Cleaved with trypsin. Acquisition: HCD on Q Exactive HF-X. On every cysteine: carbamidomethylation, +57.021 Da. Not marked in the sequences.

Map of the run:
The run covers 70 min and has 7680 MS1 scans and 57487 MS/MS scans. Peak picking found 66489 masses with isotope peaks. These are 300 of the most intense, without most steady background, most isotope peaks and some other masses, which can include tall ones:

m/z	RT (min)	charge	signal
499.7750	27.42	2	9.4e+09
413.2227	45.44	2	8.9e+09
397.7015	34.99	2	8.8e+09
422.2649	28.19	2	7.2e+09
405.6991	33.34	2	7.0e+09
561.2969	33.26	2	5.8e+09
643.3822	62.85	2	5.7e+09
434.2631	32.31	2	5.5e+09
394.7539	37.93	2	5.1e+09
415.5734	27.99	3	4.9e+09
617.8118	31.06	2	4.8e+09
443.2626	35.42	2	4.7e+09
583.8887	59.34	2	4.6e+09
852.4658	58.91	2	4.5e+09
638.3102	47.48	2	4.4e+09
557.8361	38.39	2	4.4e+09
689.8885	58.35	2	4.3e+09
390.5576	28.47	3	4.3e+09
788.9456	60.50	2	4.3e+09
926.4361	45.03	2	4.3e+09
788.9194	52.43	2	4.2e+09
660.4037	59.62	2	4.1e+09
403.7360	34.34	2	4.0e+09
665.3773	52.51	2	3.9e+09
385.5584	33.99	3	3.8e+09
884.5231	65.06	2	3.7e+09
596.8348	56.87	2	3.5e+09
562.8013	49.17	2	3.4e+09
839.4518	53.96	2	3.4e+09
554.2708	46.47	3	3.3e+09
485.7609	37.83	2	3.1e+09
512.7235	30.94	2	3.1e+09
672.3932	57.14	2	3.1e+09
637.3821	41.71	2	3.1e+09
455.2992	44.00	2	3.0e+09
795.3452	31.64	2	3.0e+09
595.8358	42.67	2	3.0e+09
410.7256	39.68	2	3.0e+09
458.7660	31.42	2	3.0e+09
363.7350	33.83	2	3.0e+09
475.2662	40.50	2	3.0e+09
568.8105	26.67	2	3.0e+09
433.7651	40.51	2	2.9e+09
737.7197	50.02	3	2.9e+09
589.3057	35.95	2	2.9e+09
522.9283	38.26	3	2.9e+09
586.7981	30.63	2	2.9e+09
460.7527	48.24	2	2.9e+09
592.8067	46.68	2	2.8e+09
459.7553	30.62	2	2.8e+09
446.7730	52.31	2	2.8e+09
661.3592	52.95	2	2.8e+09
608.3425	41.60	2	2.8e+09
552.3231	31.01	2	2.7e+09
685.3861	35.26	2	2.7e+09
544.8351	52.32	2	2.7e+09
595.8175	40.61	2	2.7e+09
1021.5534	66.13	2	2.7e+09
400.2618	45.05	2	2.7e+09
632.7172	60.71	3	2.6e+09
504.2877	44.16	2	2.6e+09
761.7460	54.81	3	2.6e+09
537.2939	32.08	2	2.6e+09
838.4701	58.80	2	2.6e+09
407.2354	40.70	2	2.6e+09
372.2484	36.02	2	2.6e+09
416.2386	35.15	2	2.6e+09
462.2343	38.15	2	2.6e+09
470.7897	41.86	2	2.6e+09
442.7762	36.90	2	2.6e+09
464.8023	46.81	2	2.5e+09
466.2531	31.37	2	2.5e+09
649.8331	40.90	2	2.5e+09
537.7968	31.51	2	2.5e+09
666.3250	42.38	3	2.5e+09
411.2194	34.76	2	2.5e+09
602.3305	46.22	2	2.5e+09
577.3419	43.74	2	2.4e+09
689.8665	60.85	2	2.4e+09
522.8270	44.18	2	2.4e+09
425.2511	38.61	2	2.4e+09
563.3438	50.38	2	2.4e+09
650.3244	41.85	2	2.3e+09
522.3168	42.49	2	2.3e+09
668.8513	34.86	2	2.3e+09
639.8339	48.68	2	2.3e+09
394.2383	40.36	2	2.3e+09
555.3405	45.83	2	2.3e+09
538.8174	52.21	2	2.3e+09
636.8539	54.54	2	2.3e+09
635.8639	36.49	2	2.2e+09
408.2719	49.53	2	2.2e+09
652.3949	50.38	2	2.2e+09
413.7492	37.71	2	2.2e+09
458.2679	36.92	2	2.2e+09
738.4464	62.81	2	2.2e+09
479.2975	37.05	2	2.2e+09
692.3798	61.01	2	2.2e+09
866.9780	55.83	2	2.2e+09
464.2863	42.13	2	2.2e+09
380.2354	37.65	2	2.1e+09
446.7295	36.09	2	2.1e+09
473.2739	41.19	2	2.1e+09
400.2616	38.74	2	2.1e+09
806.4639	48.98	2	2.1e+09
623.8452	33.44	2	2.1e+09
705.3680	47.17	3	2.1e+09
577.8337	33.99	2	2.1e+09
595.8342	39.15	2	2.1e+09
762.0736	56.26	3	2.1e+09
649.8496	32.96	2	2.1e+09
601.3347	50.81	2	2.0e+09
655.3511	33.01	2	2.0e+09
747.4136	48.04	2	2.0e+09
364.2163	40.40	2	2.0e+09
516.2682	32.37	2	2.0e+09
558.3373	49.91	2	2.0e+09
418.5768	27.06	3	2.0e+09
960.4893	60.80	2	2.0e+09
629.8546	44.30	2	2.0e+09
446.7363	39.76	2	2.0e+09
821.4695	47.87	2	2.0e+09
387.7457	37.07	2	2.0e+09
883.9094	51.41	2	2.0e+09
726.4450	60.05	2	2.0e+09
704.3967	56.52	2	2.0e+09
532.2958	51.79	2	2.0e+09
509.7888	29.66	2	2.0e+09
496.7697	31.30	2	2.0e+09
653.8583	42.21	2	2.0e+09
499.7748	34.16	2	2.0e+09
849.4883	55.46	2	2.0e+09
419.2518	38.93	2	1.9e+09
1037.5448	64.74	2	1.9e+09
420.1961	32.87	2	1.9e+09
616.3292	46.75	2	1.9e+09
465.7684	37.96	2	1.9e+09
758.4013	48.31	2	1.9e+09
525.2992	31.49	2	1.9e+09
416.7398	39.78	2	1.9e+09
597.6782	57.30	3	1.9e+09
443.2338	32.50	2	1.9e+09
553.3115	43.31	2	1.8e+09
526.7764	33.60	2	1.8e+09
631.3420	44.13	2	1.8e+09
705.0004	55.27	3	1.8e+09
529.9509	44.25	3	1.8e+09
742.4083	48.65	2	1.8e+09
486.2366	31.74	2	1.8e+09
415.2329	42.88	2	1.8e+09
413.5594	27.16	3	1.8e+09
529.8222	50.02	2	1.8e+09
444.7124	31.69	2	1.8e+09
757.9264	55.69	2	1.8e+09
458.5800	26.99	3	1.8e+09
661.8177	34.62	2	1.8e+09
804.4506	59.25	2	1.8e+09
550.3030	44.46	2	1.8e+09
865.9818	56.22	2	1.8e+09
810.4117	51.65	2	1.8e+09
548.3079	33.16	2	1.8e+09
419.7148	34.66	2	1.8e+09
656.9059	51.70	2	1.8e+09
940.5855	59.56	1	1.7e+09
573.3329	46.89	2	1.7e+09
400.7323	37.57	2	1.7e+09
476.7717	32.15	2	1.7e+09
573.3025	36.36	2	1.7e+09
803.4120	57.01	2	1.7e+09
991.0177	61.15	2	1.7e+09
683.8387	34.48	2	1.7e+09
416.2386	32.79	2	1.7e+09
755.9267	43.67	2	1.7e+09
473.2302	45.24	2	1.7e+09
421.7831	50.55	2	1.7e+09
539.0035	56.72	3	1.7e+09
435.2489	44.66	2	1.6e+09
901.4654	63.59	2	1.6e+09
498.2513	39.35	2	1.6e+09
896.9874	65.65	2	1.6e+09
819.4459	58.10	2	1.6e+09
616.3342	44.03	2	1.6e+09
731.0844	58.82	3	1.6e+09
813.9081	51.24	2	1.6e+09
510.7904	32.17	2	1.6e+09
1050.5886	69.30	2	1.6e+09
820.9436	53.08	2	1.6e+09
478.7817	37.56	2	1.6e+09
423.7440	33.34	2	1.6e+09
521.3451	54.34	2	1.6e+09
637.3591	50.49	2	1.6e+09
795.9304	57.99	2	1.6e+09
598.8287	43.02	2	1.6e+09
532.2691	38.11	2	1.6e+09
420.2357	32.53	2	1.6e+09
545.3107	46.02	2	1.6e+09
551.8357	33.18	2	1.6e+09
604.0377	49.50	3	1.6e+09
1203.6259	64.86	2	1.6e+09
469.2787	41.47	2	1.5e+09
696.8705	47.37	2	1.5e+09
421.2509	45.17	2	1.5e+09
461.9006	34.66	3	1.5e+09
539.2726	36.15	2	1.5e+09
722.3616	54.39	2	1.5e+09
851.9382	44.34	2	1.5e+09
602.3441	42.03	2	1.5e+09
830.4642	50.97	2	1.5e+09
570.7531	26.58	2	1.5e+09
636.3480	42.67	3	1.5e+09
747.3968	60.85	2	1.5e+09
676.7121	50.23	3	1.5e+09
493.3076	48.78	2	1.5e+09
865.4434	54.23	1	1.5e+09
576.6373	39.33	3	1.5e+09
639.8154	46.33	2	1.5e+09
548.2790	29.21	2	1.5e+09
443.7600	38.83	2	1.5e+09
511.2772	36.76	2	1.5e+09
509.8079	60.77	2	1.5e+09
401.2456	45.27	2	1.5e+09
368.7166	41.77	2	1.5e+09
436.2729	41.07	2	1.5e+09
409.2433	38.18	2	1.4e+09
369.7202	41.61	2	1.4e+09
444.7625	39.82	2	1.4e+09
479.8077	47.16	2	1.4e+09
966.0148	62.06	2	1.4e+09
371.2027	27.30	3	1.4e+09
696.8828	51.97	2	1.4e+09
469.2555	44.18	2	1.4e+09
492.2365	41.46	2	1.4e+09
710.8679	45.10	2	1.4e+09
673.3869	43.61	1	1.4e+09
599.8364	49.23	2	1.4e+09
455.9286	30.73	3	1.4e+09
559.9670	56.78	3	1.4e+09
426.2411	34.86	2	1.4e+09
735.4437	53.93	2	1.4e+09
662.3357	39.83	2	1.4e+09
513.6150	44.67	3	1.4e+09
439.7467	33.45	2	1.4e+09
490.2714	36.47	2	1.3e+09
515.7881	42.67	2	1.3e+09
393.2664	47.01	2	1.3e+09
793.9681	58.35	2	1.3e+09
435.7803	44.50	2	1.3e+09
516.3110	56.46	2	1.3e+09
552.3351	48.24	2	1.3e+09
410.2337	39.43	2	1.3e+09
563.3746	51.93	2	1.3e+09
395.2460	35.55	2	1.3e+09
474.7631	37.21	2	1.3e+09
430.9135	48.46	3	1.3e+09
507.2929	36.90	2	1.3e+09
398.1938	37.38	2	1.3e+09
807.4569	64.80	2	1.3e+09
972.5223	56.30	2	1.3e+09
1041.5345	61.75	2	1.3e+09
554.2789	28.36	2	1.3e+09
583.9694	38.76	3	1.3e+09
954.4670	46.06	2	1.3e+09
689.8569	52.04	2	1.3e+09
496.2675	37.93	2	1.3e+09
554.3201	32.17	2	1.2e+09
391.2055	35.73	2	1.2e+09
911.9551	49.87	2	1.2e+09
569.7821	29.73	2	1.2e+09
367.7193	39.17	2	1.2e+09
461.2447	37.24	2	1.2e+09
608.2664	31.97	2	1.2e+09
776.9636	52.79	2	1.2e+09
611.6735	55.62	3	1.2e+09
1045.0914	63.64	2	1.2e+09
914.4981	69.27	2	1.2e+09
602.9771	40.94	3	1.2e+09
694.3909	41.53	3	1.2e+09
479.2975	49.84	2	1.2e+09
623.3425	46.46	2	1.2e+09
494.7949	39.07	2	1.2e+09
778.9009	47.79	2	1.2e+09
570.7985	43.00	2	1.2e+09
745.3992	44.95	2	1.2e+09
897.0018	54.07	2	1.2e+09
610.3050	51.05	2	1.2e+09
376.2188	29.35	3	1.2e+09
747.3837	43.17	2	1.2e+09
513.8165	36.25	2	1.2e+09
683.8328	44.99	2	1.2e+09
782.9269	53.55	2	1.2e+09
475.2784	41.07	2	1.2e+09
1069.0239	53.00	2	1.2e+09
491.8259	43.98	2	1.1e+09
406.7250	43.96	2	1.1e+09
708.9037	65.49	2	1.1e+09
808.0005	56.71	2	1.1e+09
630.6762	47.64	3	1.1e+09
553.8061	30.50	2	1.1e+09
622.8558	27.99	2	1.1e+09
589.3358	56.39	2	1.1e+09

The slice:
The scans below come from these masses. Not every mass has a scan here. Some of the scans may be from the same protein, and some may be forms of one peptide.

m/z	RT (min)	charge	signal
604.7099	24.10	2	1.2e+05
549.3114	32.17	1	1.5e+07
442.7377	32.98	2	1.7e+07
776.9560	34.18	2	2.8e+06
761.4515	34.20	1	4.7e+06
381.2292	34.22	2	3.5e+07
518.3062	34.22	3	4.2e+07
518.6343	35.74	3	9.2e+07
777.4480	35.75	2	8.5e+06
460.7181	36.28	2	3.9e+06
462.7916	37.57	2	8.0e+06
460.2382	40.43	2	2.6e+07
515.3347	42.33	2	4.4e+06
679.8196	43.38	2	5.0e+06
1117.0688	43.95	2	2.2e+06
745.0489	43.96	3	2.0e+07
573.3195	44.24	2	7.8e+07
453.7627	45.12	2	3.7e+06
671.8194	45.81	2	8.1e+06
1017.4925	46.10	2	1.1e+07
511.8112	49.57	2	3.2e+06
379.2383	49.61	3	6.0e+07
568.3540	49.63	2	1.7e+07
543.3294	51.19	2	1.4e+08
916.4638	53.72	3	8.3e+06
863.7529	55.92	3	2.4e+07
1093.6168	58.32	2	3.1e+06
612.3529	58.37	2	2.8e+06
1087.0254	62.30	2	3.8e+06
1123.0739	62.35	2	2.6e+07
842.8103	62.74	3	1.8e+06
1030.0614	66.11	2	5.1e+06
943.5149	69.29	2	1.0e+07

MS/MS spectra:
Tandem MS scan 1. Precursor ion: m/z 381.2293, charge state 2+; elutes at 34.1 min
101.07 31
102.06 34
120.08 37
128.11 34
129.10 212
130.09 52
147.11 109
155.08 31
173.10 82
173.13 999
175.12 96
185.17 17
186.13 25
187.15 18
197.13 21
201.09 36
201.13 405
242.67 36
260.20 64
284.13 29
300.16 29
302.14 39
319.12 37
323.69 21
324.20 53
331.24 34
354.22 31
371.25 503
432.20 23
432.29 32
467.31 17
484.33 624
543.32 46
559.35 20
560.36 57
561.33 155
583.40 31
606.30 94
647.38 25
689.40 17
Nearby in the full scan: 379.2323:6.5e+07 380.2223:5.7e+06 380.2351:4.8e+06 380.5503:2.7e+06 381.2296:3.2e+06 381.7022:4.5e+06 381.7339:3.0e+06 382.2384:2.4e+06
Top hit: SIETALK (confidence 0.99)
Peak identities: Imm-E 102.06, y1-H2O 129.10, y1-NH3 130.09, y1 147.11, int. TA-H2O 155.08, int. TA 173.10, a2 173.13, b2 201.13, y2 260.20, int. ETA-H2O 284.13, int. ETA 302.14, y3 331.24, y4 432.29, y5-H2O 543.32, y5 561.33

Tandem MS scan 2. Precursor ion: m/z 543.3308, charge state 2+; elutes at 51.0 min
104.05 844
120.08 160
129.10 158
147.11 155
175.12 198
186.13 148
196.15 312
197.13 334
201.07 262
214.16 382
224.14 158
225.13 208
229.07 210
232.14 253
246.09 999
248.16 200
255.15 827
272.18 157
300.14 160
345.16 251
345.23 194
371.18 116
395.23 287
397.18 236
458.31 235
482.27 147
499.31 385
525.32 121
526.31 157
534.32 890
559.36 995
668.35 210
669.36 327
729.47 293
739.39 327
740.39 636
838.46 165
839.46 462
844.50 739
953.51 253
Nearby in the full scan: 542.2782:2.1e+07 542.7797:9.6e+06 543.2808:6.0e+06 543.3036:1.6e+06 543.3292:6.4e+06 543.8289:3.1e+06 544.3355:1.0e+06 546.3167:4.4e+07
Top hit: QLDGITLIGR (confidence 0.90)
Peak identities: y1 175.12, a2 214.16, b2-H2O 224.14, b2-NH3 225.13, y2 232.14, y3 345.23, b4-NH3 397.18, y4 458.31, parent-H2O++ 534.32, y5 559.36, y7 729.47, y8 844.50
Looks chimeric with: MNVACIFTK (2+), giving y1 147.11, b2 246.09, y2 248.16, b3 345.16, y3 395.23, y5 668.35, y6 739.39, y7 838.46

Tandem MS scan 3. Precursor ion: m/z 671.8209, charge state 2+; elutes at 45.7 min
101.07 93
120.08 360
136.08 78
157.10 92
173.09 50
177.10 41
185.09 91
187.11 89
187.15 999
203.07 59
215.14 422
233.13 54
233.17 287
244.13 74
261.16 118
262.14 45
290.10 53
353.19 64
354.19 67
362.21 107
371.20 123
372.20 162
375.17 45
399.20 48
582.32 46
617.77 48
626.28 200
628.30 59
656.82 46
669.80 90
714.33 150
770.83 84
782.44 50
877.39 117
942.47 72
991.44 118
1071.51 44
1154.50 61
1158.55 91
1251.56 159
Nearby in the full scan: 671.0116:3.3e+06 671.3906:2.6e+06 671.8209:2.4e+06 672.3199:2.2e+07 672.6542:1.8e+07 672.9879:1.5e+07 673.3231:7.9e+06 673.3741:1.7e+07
Top hit: SPSECSILMYR (confidence 0.90)
Peak identities: Imm-Y 136.08, a2 157.10, b2 185.09, a3 244.13, y4 582.32, y10++ 628.30, y6 782.44, y7 942.47, y8 1071.51, y9 1158.55

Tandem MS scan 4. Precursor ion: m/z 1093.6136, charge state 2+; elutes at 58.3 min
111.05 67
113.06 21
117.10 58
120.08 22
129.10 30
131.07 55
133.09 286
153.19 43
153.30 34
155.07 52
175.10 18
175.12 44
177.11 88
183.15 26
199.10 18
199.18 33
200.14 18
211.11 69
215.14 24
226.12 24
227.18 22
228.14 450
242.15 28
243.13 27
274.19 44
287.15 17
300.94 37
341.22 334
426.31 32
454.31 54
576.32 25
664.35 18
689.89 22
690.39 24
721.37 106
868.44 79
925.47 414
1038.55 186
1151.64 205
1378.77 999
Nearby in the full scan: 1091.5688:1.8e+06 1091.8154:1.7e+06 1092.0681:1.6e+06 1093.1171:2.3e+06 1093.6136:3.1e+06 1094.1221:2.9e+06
Top hit: unknown

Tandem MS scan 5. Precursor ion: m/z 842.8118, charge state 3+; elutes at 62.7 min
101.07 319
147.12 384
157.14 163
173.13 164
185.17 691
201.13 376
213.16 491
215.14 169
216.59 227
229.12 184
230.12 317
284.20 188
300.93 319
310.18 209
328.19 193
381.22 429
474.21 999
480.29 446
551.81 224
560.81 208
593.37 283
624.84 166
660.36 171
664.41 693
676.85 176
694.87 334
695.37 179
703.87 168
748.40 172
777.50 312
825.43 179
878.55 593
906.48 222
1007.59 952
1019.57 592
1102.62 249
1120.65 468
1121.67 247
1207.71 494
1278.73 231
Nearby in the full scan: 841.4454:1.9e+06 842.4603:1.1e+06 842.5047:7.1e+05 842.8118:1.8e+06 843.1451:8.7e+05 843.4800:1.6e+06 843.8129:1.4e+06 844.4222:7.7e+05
Top hit: LVDSPHVSALTQASLETLAIVAYK (confidence 0.99)
Peak identities: Imm-Q 101.07, y1 147.12, int. SL-CO 173.13, a2 185.17, int. SL 201.13, b2 213.16, int. LT 215.14, int. TQ 230.12, int. AIV 284.20, y2 310.18, b3 328.19, y3 381.22, y4 480.29, b11-H2O++ 551.81, b11++ 560.81, y5 593.37, b12++ 624.84, b13++ 660.36, y6 664.41, b14-H2O++ 694.87, b14-NH3++ 695.37, b14++ 703.87, b7 748.40, y7 777.50, y8 878.55, b9 906.48, y9 1007.59, b10 1019.57, b11-H2O 1102.62, y11 1207.71, y12 1278.73

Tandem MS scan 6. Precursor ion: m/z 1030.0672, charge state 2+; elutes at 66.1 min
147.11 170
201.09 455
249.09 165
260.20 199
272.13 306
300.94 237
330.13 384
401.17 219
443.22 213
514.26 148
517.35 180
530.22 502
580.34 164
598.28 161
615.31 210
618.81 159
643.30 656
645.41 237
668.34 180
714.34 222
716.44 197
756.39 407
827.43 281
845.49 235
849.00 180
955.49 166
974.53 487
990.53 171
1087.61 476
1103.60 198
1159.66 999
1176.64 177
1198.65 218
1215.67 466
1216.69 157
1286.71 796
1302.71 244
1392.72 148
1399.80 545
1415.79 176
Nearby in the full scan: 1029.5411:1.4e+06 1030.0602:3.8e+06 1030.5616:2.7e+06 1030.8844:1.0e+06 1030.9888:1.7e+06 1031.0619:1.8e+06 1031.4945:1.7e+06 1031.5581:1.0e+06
Top hit: GLGIINVMDLFGAGSVRPDK (confidence 0.60); YVTDGGHLLIDLNMKEIK (confidence 0.15)
Another sequence also explains some of the peaks.
Peak identities for the first candidate: y1 147.11, y13 1392.72

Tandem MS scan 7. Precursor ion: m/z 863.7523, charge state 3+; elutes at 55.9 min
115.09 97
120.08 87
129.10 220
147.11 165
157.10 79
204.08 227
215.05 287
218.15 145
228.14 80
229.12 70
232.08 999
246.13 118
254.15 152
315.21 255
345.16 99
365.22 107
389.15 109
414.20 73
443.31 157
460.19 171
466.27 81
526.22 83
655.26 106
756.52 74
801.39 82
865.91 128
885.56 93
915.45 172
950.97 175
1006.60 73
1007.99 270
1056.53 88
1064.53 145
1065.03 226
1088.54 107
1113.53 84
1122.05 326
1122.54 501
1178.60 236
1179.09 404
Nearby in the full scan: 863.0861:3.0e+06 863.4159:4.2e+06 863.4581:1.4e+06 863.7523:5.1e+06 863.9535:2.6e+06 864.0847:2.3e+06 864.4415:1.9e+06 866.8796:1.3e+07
Top hit: ACIDLNAVEFNRPMEETMTFAK isolated at M+2 (confidence 0.99)
Peak identities: Imm-F 120.08, y1-H2O 129.10, y1 147.11, a2 204.08, y2 218.15, int. LN 228.14, int. ID 229.12, b2 232.08, b3 345.16, y3 365.22, int. CID 389.15, b4 460.19, y4 466.27, y13++ 801.39, y14++ 865.91, y15++ 915.45, y16++ 950.97, y17++ 1007.99, y18++ 1064.53, y18++ iso1 1065.03, y19-NH3++ 1113.53, y19++ 1122.05, y19++ iso1 1122.54

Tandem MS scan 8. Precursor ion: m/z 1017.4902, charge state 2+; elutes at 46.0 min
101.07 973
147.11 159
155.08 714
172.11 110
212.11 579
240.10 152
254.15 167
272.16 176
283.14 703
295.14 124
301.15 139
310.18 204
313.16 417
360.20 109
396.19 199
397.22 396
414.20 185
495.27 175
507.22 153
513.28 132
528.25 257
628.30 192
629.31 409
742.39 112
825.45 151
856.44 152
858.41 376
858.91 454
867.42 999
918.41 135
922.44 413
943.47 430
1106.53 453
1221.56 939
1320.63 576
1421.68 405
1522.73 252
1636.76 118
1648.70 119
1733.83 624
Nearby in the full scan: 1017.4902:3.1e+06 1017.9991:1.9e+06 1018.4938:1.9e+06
Top hit: ATQPNTTVDYSNLTMSYK (confidence 0.99)
Peak identities: Imm-Q 101.07, y1 147.11, b2-H2O 155.08, int. PN 212.11, b3-H2O 283.14, int. PNT-H2O 295.14, b3 301.15, y2 310.18, int. PNT 313.16, y3 397.22, int. PNTT 414.20, int. PNTTV 513.28, y4 528.25, int. PNTTVD 628.30, y5 629.31, y6 742.39, y7 856.44, y15-H2O++ 858.41, y15-NH3++ 858.91, y15++ 867.42, y16-H2O++ 922.44, y8 943.47, y9 1106.53, y10 1221.56, y11 1320.63, y12 1421.68, y13 1522.73, y14 1636.76, y15 1733.83

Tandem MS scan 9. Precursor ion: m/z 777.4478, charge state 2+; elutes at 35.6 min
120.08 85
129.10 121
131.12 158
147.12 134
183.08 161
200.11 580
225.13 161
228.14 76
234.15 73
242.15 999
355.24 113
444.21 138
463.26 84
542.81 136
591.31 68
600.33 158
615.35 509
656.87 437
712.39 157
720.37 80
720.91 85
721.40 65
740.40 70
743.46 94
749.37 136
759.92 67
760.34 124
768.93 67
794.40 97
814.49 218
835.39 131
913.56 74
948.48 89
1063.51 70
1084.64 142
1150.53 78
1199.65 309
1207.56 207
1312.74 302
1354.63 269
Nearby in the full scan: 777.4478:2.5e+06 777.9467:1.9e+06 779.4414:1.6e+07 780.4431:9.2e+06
Top hit: IQIN[+0.9840]GNVAKPSANVK (confidence 0.99)
Peak identities: y1-H2O 129.10, y1 147.12, b2-NH3 225.13, b2 242.15, b3 355.24, y11++ 542.81, y12++ 600.33, y6 615.35, y13++ 656.87, y14-NH3++ 712.39, y14++ 720.91, b7 740.40, y7 743.46, parent-NH3++ 768.93, y8 814.49, y9 913.56, y12 1199.65, y13 1312.74

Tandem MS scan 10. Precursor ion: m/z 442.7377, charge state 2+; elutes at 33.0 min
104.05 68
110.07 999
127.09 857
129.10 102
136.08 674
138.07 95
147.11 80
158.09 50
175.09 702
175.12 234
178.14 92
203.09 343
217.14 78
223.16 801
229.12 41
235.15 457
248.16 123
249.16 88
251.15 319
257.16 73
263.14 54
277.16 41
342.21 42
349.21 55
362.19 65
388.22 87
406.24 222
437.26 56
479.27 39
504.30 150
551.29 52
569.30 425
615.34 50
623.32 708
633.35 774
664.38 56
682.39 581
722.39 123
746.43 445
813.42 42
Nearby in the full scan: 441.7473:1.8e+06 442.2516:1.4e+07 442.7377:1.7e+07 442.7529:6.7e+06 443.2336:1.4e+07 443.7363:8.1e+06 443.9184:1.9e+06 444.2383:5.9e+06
Top hit: AMLYGTTK (confidence 0.99)
Peak identities: Imm-M 104.05, y1-H2O 129.10, Imm-Y 136.08, y1 147.11, a2 175.09, b2 203.09, y2 248.16, y3 349.21, y4-H2O 388.22, y4 406.24, y5-H2O 551.29, y5 569.30, y6-H2O 664.38, y6 682.39, y7 813.42
Looks chimeric with: HIEVMVR (2+), giving y1 175.12, b2 251.15, b4 479.27, y4 504.30, y5 633.35, y6 746.43

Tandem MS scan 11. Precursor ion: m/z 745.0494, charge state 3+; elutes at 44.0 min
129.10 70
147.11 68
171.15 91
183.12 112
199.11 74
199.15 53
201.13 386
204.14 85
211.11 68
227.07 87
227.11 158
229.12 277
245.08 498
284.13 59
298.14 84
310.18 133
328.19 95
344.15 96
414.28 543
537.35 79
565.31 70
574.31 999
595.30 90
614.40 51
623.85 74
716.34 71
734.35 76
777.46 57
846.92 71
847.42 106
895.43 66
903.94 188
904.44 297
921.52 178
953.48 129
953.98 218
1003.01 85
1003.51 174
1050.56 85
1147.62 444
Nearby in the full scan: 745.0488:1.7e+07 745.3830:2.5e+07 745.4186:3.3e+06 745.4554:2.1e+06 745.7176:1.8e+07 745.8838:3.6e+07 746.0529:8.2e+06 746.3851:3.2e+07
Top hit: EVVVNSEEAHDTTLANYTIK (confidence 0.90)
Peak identities: y1-H2O 129.10, y1 147.11, a2 201.13, b2-H2O 211.11, b2 229.12, b3-H2O 310.18, b3 328.19, y15++ 846.92, y15++ iso1 847.42, y16-NH3++ 895.43, y16++ 903.94, y16++ iso1 904.44, y17++ 953.48, y17++ iso1 953.98, y18++ 1003.01, y18++ iso1 1003.51
Looks chimeric with: EDVPEGSYTVPLGK (2+), giving y2 204.14, b2 245.08, b3 344.15, y4 414.28, y6 614.40, y7 777.46, y9 921.52, y10 1050.56, y11 1147.62

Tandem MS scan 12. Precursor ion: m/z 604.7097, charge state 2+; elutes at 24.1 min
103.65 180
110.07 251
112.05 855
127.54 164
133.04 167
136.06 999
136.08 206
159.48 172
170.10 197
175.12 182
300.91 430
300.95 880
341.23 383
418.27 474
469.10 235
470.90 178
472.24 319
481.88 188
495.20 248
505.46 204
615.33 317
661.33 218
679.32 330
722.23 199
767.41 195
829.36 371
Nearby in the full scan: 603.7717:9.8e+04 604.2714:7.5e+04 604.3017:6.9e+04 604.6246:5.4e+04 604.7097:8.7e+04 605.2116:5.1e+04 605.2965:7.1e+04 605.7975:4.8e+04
Top hit: unassigned

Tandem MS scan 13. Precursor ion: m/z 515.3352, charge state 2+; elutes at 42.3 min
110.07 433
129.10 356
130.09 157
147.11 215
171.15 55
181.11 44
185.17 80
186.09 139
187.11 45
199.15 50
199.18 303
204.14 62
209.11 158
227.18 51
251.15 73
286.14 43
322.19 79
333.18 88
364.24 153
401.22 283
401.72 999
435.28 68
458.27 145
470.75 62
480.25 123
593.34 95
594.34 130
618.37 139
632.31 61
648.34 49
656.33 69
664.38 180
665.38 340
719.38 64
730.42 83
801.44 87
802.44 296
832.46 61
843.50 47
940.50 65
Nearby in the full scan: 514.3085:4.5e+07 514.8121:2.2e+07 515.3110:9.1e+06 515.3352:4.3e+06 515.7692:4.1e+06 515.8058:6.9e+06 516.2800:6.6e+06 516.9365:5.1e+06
Top hit: LGLKPGFIGK (confidence 0.90)
Peak identities: y1-NH3 130.09, y1 147.11, y2-NH3 187.11, y2 204.14, y6 618.37

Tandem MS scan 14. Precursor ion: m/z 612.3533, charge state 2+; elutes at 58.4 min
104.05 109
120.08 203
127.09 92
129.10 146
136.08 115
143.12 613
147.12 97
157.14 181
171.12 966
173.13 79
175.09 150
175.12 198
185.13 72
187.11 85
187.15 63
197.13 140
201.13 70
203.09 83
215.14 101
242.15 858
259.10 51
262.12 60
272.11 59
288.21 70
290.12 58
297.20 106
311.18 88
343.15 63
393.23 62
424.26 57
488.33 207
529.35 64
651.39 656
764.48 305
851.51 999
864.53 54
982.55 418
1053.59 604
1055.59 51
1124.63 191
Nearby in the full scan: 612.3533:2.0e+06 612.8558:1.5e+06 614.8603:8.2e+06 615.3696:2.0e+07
Top hit: VAAMSIYSLIR (confidence 0.99)
Peak identities: Imm-M 104.05, Imm-Y 136.08, a2 143.12, b2 171.12, int. SI-CO 173.13, int. AM-CO 175.09, y1 175.12, int. SI 201.13, int. AM 203.09, b3 242.15, int. AMS-H2O 272.11, y2 288.21, int. AMS 290.12, y4 488.33, y5 651.39, y6 764.48, y7 851.51, y8 982.55, y9 1053.59, y10 1124.63

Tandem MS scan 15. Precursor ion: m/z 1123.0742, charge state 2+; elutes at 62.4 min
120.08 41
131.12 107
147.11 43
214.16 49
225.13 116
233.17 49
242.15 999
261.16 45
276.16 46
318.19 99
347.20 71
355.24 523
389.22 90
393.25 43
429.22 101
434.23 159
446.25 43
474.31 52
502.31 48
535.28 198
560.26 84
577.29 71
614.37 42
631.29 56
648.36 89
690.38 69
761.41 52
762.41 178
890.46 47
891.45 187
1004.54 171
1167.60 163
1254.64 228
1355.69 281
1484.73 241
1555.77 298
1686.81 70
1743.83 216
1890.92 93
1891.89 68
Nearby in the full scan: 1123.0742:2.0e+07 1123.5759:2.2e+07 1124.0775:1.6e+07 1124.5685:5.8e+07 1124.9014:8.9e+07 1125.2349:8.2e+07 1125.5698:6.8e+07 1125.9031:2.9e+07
Top hit: IQLFGMAETSYLENLTSAEK (confidence 0.99)
Peak identities: Imm-F 120.08, y1 147.11, a2 214.16, b2-NH3 225.13, int. LF-CO 233.17, b2 242.15, int. LF 261.16, y2 276.16, int. LFG 318.19, y3 347.20, b3 355.24, int. QLF 389.22, y4 434.23, int. QLFG 446.25, a4 474.31, b4 502.31, y5 535.28, b6 690.38, b7 761.41, y7 762.41, b8 890.46, y8 891.45, y9 1004.54, y10 1167.60, y11 1254.64, y12 1355.69, y13 1484.73, y14 1555.77, y15 1686.81, y16 1743.83, y17 1890.92

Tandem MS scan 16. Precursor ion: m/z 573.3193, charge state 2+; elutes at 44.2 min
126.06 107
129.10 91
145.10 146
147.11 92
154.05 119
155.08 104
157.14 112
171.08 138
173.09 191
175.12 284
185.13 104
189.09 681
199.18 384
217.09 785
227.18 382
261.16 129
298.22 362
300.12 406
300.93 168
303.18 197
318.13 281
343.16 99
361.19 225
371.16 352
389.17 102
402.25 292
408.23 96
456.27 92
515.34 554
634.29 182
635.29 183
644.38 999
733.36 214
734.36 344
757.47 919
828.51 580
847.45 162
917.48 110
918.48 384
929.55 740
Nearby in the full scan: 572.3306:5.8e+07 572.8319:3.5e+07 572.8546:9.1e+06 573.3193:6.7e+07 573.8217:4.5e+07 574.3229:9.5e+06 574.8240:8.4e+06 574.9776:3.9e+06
Top hit: SETALELVQR (confidence 0.99)
Peak identities: int. TA-CO 145.10, int. TA-H2O 155.08, int. AL-CO 157.14, int. TA 173.09, y1 175.12, int. AL 185.13, a2 189.09, b2 217.09, b3-H2O 300.12, y2 303.18, b3 318.13, b4-H2O 371.16, b4 389.17, y3 402.25, y8-H2O++ 456.27, y4 515.34, y5 644.38, y6 757.47, y7 828.51, y8 929.55

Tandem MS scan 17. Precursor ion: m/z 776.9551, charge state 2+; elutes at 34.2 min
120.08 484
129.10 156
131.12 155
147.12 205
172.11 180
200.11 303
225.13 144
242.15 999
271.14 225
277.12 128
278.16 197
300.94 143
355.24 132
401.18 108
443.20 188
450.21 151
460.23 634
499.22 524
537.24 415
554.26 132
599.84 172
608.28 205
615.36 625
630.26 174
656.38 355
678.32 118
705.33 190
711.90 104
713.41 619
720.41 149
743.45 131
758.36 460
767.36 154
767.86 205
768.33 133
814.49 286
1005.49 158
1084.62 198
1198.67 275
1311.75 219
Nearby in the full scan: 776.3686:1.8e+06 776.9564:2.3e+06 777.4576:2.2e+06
Against scan 9, this peptide measures about 0.99 Da lighter. Shared peaks include scan 9's b2, b3, y1, y6, y7 and y8. Moved by the same mass, divided by the ion's charge: scan 9's y12 to 1198.67, y12++ to 599.84, y13 to 1311.75, y13++ to 656.38, y14++ to 720.41.
Top hit: IQINGNVAKPSANVK (confidence 0.99)
Peak identities: y1-H2O 129.10, y1 147.12, b2-NH3 225.13, b2 242.15, int. GNV 271.14, b3 355.24, y12++ 599.84, y6 615.36, y13++ 656.38, y14-NH3++ 711.90, y14++ 720.41, y7 743.45, y8 814.49, y11 1084.62, y12 1198.67, y13 1311.75

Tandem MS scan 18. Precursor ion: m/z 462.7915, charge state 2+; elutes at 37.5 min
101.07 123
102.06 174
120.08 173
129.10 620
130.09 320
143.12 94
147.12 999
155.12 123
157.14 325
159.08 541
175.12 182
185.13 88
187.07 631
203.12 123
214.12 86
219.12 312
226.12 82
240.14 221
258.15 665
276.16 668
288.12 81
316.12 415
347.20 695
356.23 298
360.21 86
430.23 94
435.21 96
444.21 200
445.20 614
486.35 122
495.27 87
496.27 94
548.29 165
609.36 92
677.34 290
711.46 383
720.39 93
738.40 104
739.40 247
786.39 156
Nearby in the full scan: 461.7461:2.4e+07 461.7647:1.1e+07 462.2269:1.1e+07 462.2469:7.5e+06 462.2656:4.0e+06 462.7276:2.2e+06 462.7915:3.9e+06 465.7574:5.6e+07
Top hit: VNPQLVVR (confidence 0.90)
Peak identities: Imm-Q 101.07, y1 175.12, b2 214.12, y6++ 356.23, y4 486.35, y6 711.46

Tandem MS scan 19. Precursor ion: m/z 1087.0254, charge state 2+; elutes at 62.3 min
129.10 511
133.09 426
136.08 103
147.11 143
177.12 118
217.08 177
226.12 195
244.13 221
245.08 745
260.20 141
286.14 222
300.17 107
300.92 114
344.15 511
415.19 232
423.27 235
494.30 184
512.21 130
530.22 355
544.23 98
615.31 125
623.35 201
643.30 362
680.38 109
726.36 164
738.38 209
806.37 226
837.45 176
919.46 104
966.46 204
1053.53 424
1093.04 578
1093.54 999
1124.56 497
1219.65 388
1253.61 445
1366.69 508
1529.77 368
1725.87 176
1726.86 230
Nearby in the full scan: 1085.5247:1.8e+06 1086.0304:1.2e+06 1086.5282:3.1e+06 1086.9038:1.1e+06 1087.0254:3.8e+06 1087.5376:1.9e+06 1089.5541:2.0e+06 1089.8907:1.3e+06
Top hit: DEVADLYLEASEVDEAYIK isolated at M+1 (confidence 0.99)
Peak identities: y1-H2O 129.10, Imm-Y 136.08, y1 147.11, a2 217.08, b2 245.08, y2 260.20, int. VAD 286.14, b3 344.15, b4 415.19, y3 423.27, y4 494.30, b5-H2O 512.21, b5 530.22, a6 615.31, y5 623.35, b6 643.30, y6 738.38, b7 806.37, y7 837.45, b8 919.46, y9 1053.53, y10 1124.56, y11 1253.61, y12 1366.69, y13 1529.77

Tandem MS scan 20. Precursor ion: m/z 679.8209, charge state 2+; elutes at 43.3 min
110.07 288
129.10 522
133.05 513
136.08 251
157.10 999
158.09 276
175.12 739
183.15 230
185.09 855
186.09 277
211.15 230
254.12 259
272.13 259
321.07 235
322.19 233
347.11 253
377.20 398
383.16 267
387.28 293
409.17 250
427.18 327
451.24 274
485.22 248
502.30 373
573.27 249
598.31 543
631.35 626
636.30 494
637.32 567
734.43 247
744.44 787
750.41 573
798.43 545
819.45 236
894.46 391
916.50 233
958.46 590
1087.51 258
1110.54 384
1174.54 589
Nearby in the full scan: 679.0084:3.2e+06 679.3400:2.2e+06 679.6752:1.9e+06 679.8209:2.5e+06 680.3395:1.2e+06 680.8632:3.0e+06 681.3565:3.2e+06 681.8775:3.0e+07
Compared with scan 3, the neutral mass is about 16.00 Da heavier. Shared peaks include scan 3's b2. Moved by the same mass: scan 3's y4 to 598.31, y6 to 798.43, y7 to 958.46, y8 to 1087.51, y9 to 1174.54.
Top hit: SPSECSILM[+15.9949]YR (confidence 0.99)
Peak identities: Imm-C(cam) 133.05, Imm-Y 136.08, a2 157.10, y1-NH3 158.09, y1 175.12, b2 185.09, b3-H2O 254.12, b3 272.13, b4-H2O 383.16, y3 485.22, y4 598.31, y10++ 636.30, y6-CH4SO 734.43, y6 798.43, y7-CH4SO 894.46, y7 958.46, y8 1087.51, y9-CH4SO 1110.54, y9 1174.54
Looks chimeric with: KADLNTSNDNAM[+15.9949]LEDVIR (3+), giving y3 387.28, y4 502.30, y5 631.35, y6 744.44

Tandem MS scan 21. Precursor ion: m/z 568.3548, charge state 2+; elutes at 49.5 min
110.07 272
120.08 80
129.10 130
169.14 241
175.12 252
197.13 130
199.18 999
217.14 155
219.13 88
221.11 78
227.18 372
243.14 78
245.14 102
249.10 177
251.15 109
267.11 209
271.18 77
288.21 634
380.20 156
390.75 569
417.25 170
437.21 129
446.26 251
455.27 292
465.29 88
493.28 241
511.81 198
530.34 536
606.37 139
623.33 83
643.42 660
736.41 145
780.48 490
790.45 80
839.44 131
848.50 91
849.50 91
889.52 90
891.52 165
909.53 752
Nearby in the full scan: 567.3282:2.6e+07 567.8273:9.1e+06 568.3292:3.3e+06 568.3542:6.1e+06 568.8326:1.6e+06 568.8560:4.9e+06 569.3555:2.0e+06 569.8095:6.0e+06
Top hit: LIEHLLEIR (confidence 0.99)
Peak identities: Imm-H 110.07, y1 175.12, a2 199.18, b2 227.18, int. IE 243.14, int. EH-H2O 249.10, int. HL 251.15, int. EH 267.11, y2-NH3 271.18, y2 288.21, int. IEH 380.20, y6++ 390.75, y3 417.25, y7-H2O++ 446.26, y7++ 455.27, a4 465.29, b4 493.28, y8++ 511.81, y4 530.34, b5 606.37, y5 643.42, y6 780.48, b7 848.50, y7-H2O 891.52, y7 909.53

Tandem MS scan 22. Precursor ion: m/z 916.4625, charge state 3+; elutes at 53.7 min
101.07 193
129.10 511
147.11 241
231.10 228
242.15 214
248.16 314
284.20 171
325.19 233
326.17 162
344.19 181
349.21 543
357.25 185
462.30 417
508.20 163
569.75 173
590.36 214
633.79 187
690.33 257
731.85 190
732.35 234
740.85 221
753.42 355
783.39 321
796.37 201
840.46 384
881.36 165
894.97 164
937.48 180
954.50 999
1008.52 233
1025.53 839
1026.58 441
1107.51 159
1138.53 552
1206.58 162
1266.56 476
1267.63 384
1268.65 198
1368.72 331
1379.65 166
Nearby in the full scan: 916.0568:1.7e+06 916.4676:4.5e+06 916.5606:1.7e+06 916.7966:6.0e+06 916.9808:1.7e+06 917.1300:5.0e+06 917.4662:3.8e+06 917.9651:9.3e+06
Top hit: KYEDDETSGIQLTELANSYQLTTK (confidence 0.99)
Peak identities: Imm-Q 101.07, y1-H2O 129.10, y1 147.11, int. ET 231.10, int. IQ 242.15, y2 248.16, int. LTE-H2O 326.17, int. LTE 344.19, y3 349.21, y4 462.30, b10++ 569.75, y5 590.36, b11++ 633.79, b12++ 690.33, b13-H2O++ 731.85, b13-NH3++ 732.35, b13++ 740.85, y6 753.42, b14-H2O++ 796.37, y7 840.46, b7 881.36, y8-NH3 937.48, y8 954.50, b11 1266.56, y12 1368.72, b12 1379.65

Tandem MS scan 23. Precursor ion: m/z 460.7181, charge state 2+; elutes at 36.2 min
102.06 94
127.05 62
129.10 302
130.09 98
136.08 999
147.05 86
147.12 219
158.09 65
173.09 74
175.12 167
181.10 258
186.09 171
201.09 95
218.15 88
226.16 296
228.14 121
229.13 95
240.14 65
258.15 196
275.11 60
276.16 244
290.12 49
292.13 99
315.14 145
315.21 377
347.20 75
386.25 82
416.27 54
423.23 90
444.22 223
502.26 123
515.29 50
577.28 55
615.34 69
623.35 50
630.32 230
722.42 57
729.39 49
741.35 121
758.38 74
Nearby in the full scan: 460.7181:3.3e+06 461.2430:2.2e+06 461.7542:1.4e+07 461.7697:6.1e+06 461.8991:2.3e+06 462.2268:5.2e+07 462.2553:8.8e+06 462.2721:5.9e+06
Top hit: GNYYFEK (confidence 0.85)
Peak identities: y1-NH3 130.09, Imm-Y 136.08, y1 147.12, y2-H2O 258.15, y2 276.16, y3 423.23

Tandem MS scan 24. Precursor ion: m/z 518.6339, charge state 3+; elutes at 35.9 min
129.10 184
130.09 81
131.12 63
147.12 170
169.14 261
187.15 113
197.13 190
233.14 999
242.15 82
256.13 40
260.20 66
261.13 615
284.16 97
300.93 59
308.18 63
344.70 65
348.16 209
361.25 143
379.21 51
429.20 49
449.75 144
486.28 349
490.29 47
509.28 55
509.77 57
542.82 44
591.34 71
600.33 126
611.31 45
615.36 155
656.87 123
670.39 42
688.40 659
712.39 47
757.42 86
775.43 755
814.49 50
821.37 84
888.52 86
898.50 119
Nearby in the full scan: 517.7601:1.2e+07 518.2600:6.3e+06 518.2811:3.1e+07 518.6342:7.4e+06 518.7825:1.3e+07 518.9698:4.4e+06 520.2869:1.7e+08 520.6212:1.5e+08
Same neutral mass as scan 9, at another charge and at about the same time. Recurring here: scan 9's b2, y1, y6, y8, y11++, y12++ and y13++.
Top hit: IQIN[+0.9840]GNVAKPSANVK (confidence 0.85)
Peak identities: y1-H2O 129.10, y1-NH3 130.09, y1 147.12, b2 242.15, y6++ 308.18, b5-H2O 509.28, y11++ 542.82, y12++ 600.33, y6 615.36, y13++ 656.87, y14-NH3++ 712.39, y8 814.49

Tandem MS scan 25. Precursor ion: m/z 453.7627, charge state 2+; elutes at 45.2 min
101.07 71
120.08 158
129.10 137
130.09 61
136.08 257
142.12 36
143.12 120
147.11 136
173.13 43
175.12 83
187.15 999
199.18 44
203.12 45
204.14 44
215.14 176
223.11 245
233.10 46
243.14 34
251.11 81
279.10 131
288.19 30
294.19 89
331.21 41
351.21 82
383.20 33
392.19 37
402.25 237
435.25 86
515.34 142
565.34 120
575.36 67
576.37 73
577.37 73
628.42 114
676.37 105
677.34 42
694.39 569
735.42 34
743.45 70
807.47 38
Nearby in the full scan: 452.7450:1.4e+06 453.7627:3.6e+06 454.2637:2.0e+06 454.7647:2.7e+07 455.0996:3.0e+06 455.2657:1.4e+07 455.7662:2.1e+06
Top hit: YDLIAVGR (confidence 0.99)
Peak identities: Imm-Y 136.08, y1 175.12, a2 251.11, b2 279.10, y3 331.21, b3 392.19, y4 402.25, y5 515.34, y6 628.42, y7 743.45

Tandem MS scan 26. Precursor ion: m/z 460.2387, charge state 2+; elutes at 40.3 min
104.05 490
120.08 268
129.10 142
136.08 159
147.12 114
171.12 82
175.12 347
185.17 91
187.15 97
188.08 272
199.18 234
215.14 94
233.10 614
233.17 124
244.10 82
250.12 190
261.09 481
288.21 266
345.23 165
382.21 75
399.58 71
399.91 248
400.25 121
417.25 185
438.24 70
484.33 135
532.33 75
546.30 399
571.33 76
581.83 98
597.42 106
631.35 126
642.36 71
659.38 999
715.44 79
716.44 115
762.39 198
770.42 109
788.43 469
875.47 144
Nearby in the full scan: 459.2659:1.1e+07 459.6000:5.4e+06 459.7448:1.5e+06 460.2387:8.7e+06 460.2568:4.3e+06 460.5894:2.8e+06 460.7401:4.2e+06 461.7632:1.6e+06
Top hit: MEIEEIR (confidence 0.99)
Peak identities: Imm-M 104.05, y1 175.12, a2 233.10, b2 261.09, y2 288.21, y3 417.25, y4 546.30, y5-NH3 642.36, y5 659.38, y6-H2O 770.42, y6 788.43

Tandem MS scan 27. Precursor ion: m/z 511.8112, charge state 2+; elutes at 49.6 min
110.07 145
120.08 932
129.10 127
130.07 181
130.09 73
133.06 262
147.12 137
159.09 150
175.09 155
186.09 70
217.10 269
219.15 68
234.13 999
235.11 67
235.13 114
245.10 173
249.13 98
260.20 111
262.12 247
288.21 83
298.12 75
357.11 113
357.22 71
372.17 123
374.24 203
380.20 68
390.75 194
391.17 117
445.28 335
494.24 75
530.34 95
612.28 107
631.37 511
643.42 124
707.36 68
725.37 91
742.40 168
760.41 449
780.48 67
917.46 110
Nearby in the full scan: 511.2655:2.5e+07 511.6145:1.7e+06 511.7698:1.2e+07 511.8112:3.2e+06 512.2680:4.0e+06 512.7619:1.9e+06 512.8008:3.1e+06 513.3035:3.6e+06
Top hit: IEHLLEIR (confidence 0.45)
Peak identities: Imm-H 110.07, y2 288.21, b3 380.20, y6++ 390.75, y4 530.34, y5 643.42, y6 780.48

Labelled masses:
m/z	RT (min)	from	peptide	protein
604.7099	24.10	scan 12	no label	-
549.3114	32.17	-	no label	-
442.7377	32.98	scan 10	AMLYGTTK	scpB
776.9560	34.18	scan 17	IQINGNVAKPSANVK	hslR
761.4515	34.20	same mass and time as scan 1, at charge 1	SIETALK	iolC
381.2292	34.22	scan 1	SIETALK	iolC
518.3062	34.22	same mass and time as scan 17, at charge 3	IQINGNVAKPSANVK	hslR
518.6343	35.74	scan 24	IQIN[+0.9840]GNVAKPSANVK	hslR
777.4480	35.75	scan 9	IQIN[+0.9840]GNVAKPSANVK	hslR
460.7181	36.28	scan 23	GNYYFEK	Na+/H+ antiporter subunit A (A0A1D2K0W8)
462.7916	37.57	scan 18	VNPQLVVR	Esterase (A0A1D2LPE5)
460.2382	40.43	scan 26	MEIEEIR	scpB
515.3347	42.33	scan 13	LGLKPGFIGK	iolC
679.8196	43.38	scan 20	SPSECSILM[+15.9949]YR	iolC
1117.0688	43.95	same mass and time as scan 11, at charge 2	EVVVNSEEAHDTTLANYTIK	Lipoprotein (A0A2X0S6Q6)
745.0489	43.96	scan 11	EVVVNSEEAHDTTLANYTIK	Lipoprotein (A0A2X0S6Q6)
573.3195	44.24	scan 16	SETALELVQR	hprK
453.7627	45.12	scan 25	YDLIAVGR	iolC
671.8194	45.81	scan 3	SPSECSILMYR	iolC
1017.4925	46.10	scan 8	ATQPNTTVDYSNLTMSYK	Lipoprotein (A0A2X0S6Q6)
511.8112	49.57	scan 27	IEHLLEIR (only a guess)	hprK, if the peptide is right
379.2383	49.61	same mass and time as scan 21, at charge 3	LIEHLLEIR	hprK
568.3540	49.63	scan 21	LIEHLLEIR	hprK
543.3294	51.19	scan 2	QLDGITLIGR	hprK
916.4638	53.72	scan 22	KYEDDETSGIQLTELANSYQLTTK	scpB
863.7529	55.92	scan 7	ACIDLNAVEFNRPMEETMTFAK isolated at M+2	iolC
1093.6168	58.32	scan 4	no label	-
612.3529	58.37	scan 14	VAAMSIYSLIR	Na+/H+ antiporter subunit A (A0A1D2K0W8)
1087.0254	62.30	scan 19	DEVADLYLEASEVDEAYIK isolated at M+1	iolC
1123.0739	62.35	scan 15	IQLFGMAETSYLENLTSAEK	hprK
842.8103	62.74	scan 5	LVDSPHVSALTQASLETLAIVAYK	scpB
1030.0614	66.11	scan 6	GLGIINVMDLFGAGSVRPDK (uncertain)	hprK, if the peptide is right
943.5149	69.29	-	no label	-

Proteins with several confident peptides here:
- Scans 1, 3, 7, 13, 19, 20 and 25: 6 peptides of 5-dehydro-2-deoxygluconokinase (iolC, A0A1D2KH85). These scans cover residues 11-40, 56-65, 107-136 and 286-292 of its 325 residues.
- Scans 2, 15, 16 and 21: 4 peptides of HPr kinase/phosphorylase (hprK, A0A1D2K0T4). These scans cover residues 54-73, 162-171, 185-194 and 198-206 of its 312 residues. Scans 6 and 27 may belong here too.
- Scans 5, 10, 22 and 26: 4 peptides of Segregation and condensation protein B (scpB, A0A1D2KAI4). These scans cover residues 48-71, 81-104, 110-116 and 145-152 of its 208 residues.
- Scans 8 and 11: 2 peptides of Lipoprotein (BTBSAS_130060, A0A2X0S6Q6). These scans cover residues 137-154 and 173-192 of its 215 residues.
- Scans 14 and 23: 2 peptides of Na+/H+ antiporter subunit A (CNY62_07505, A0A1D2K0W8). These scans cover residues 569-575 and 779-789 of its 801 residues.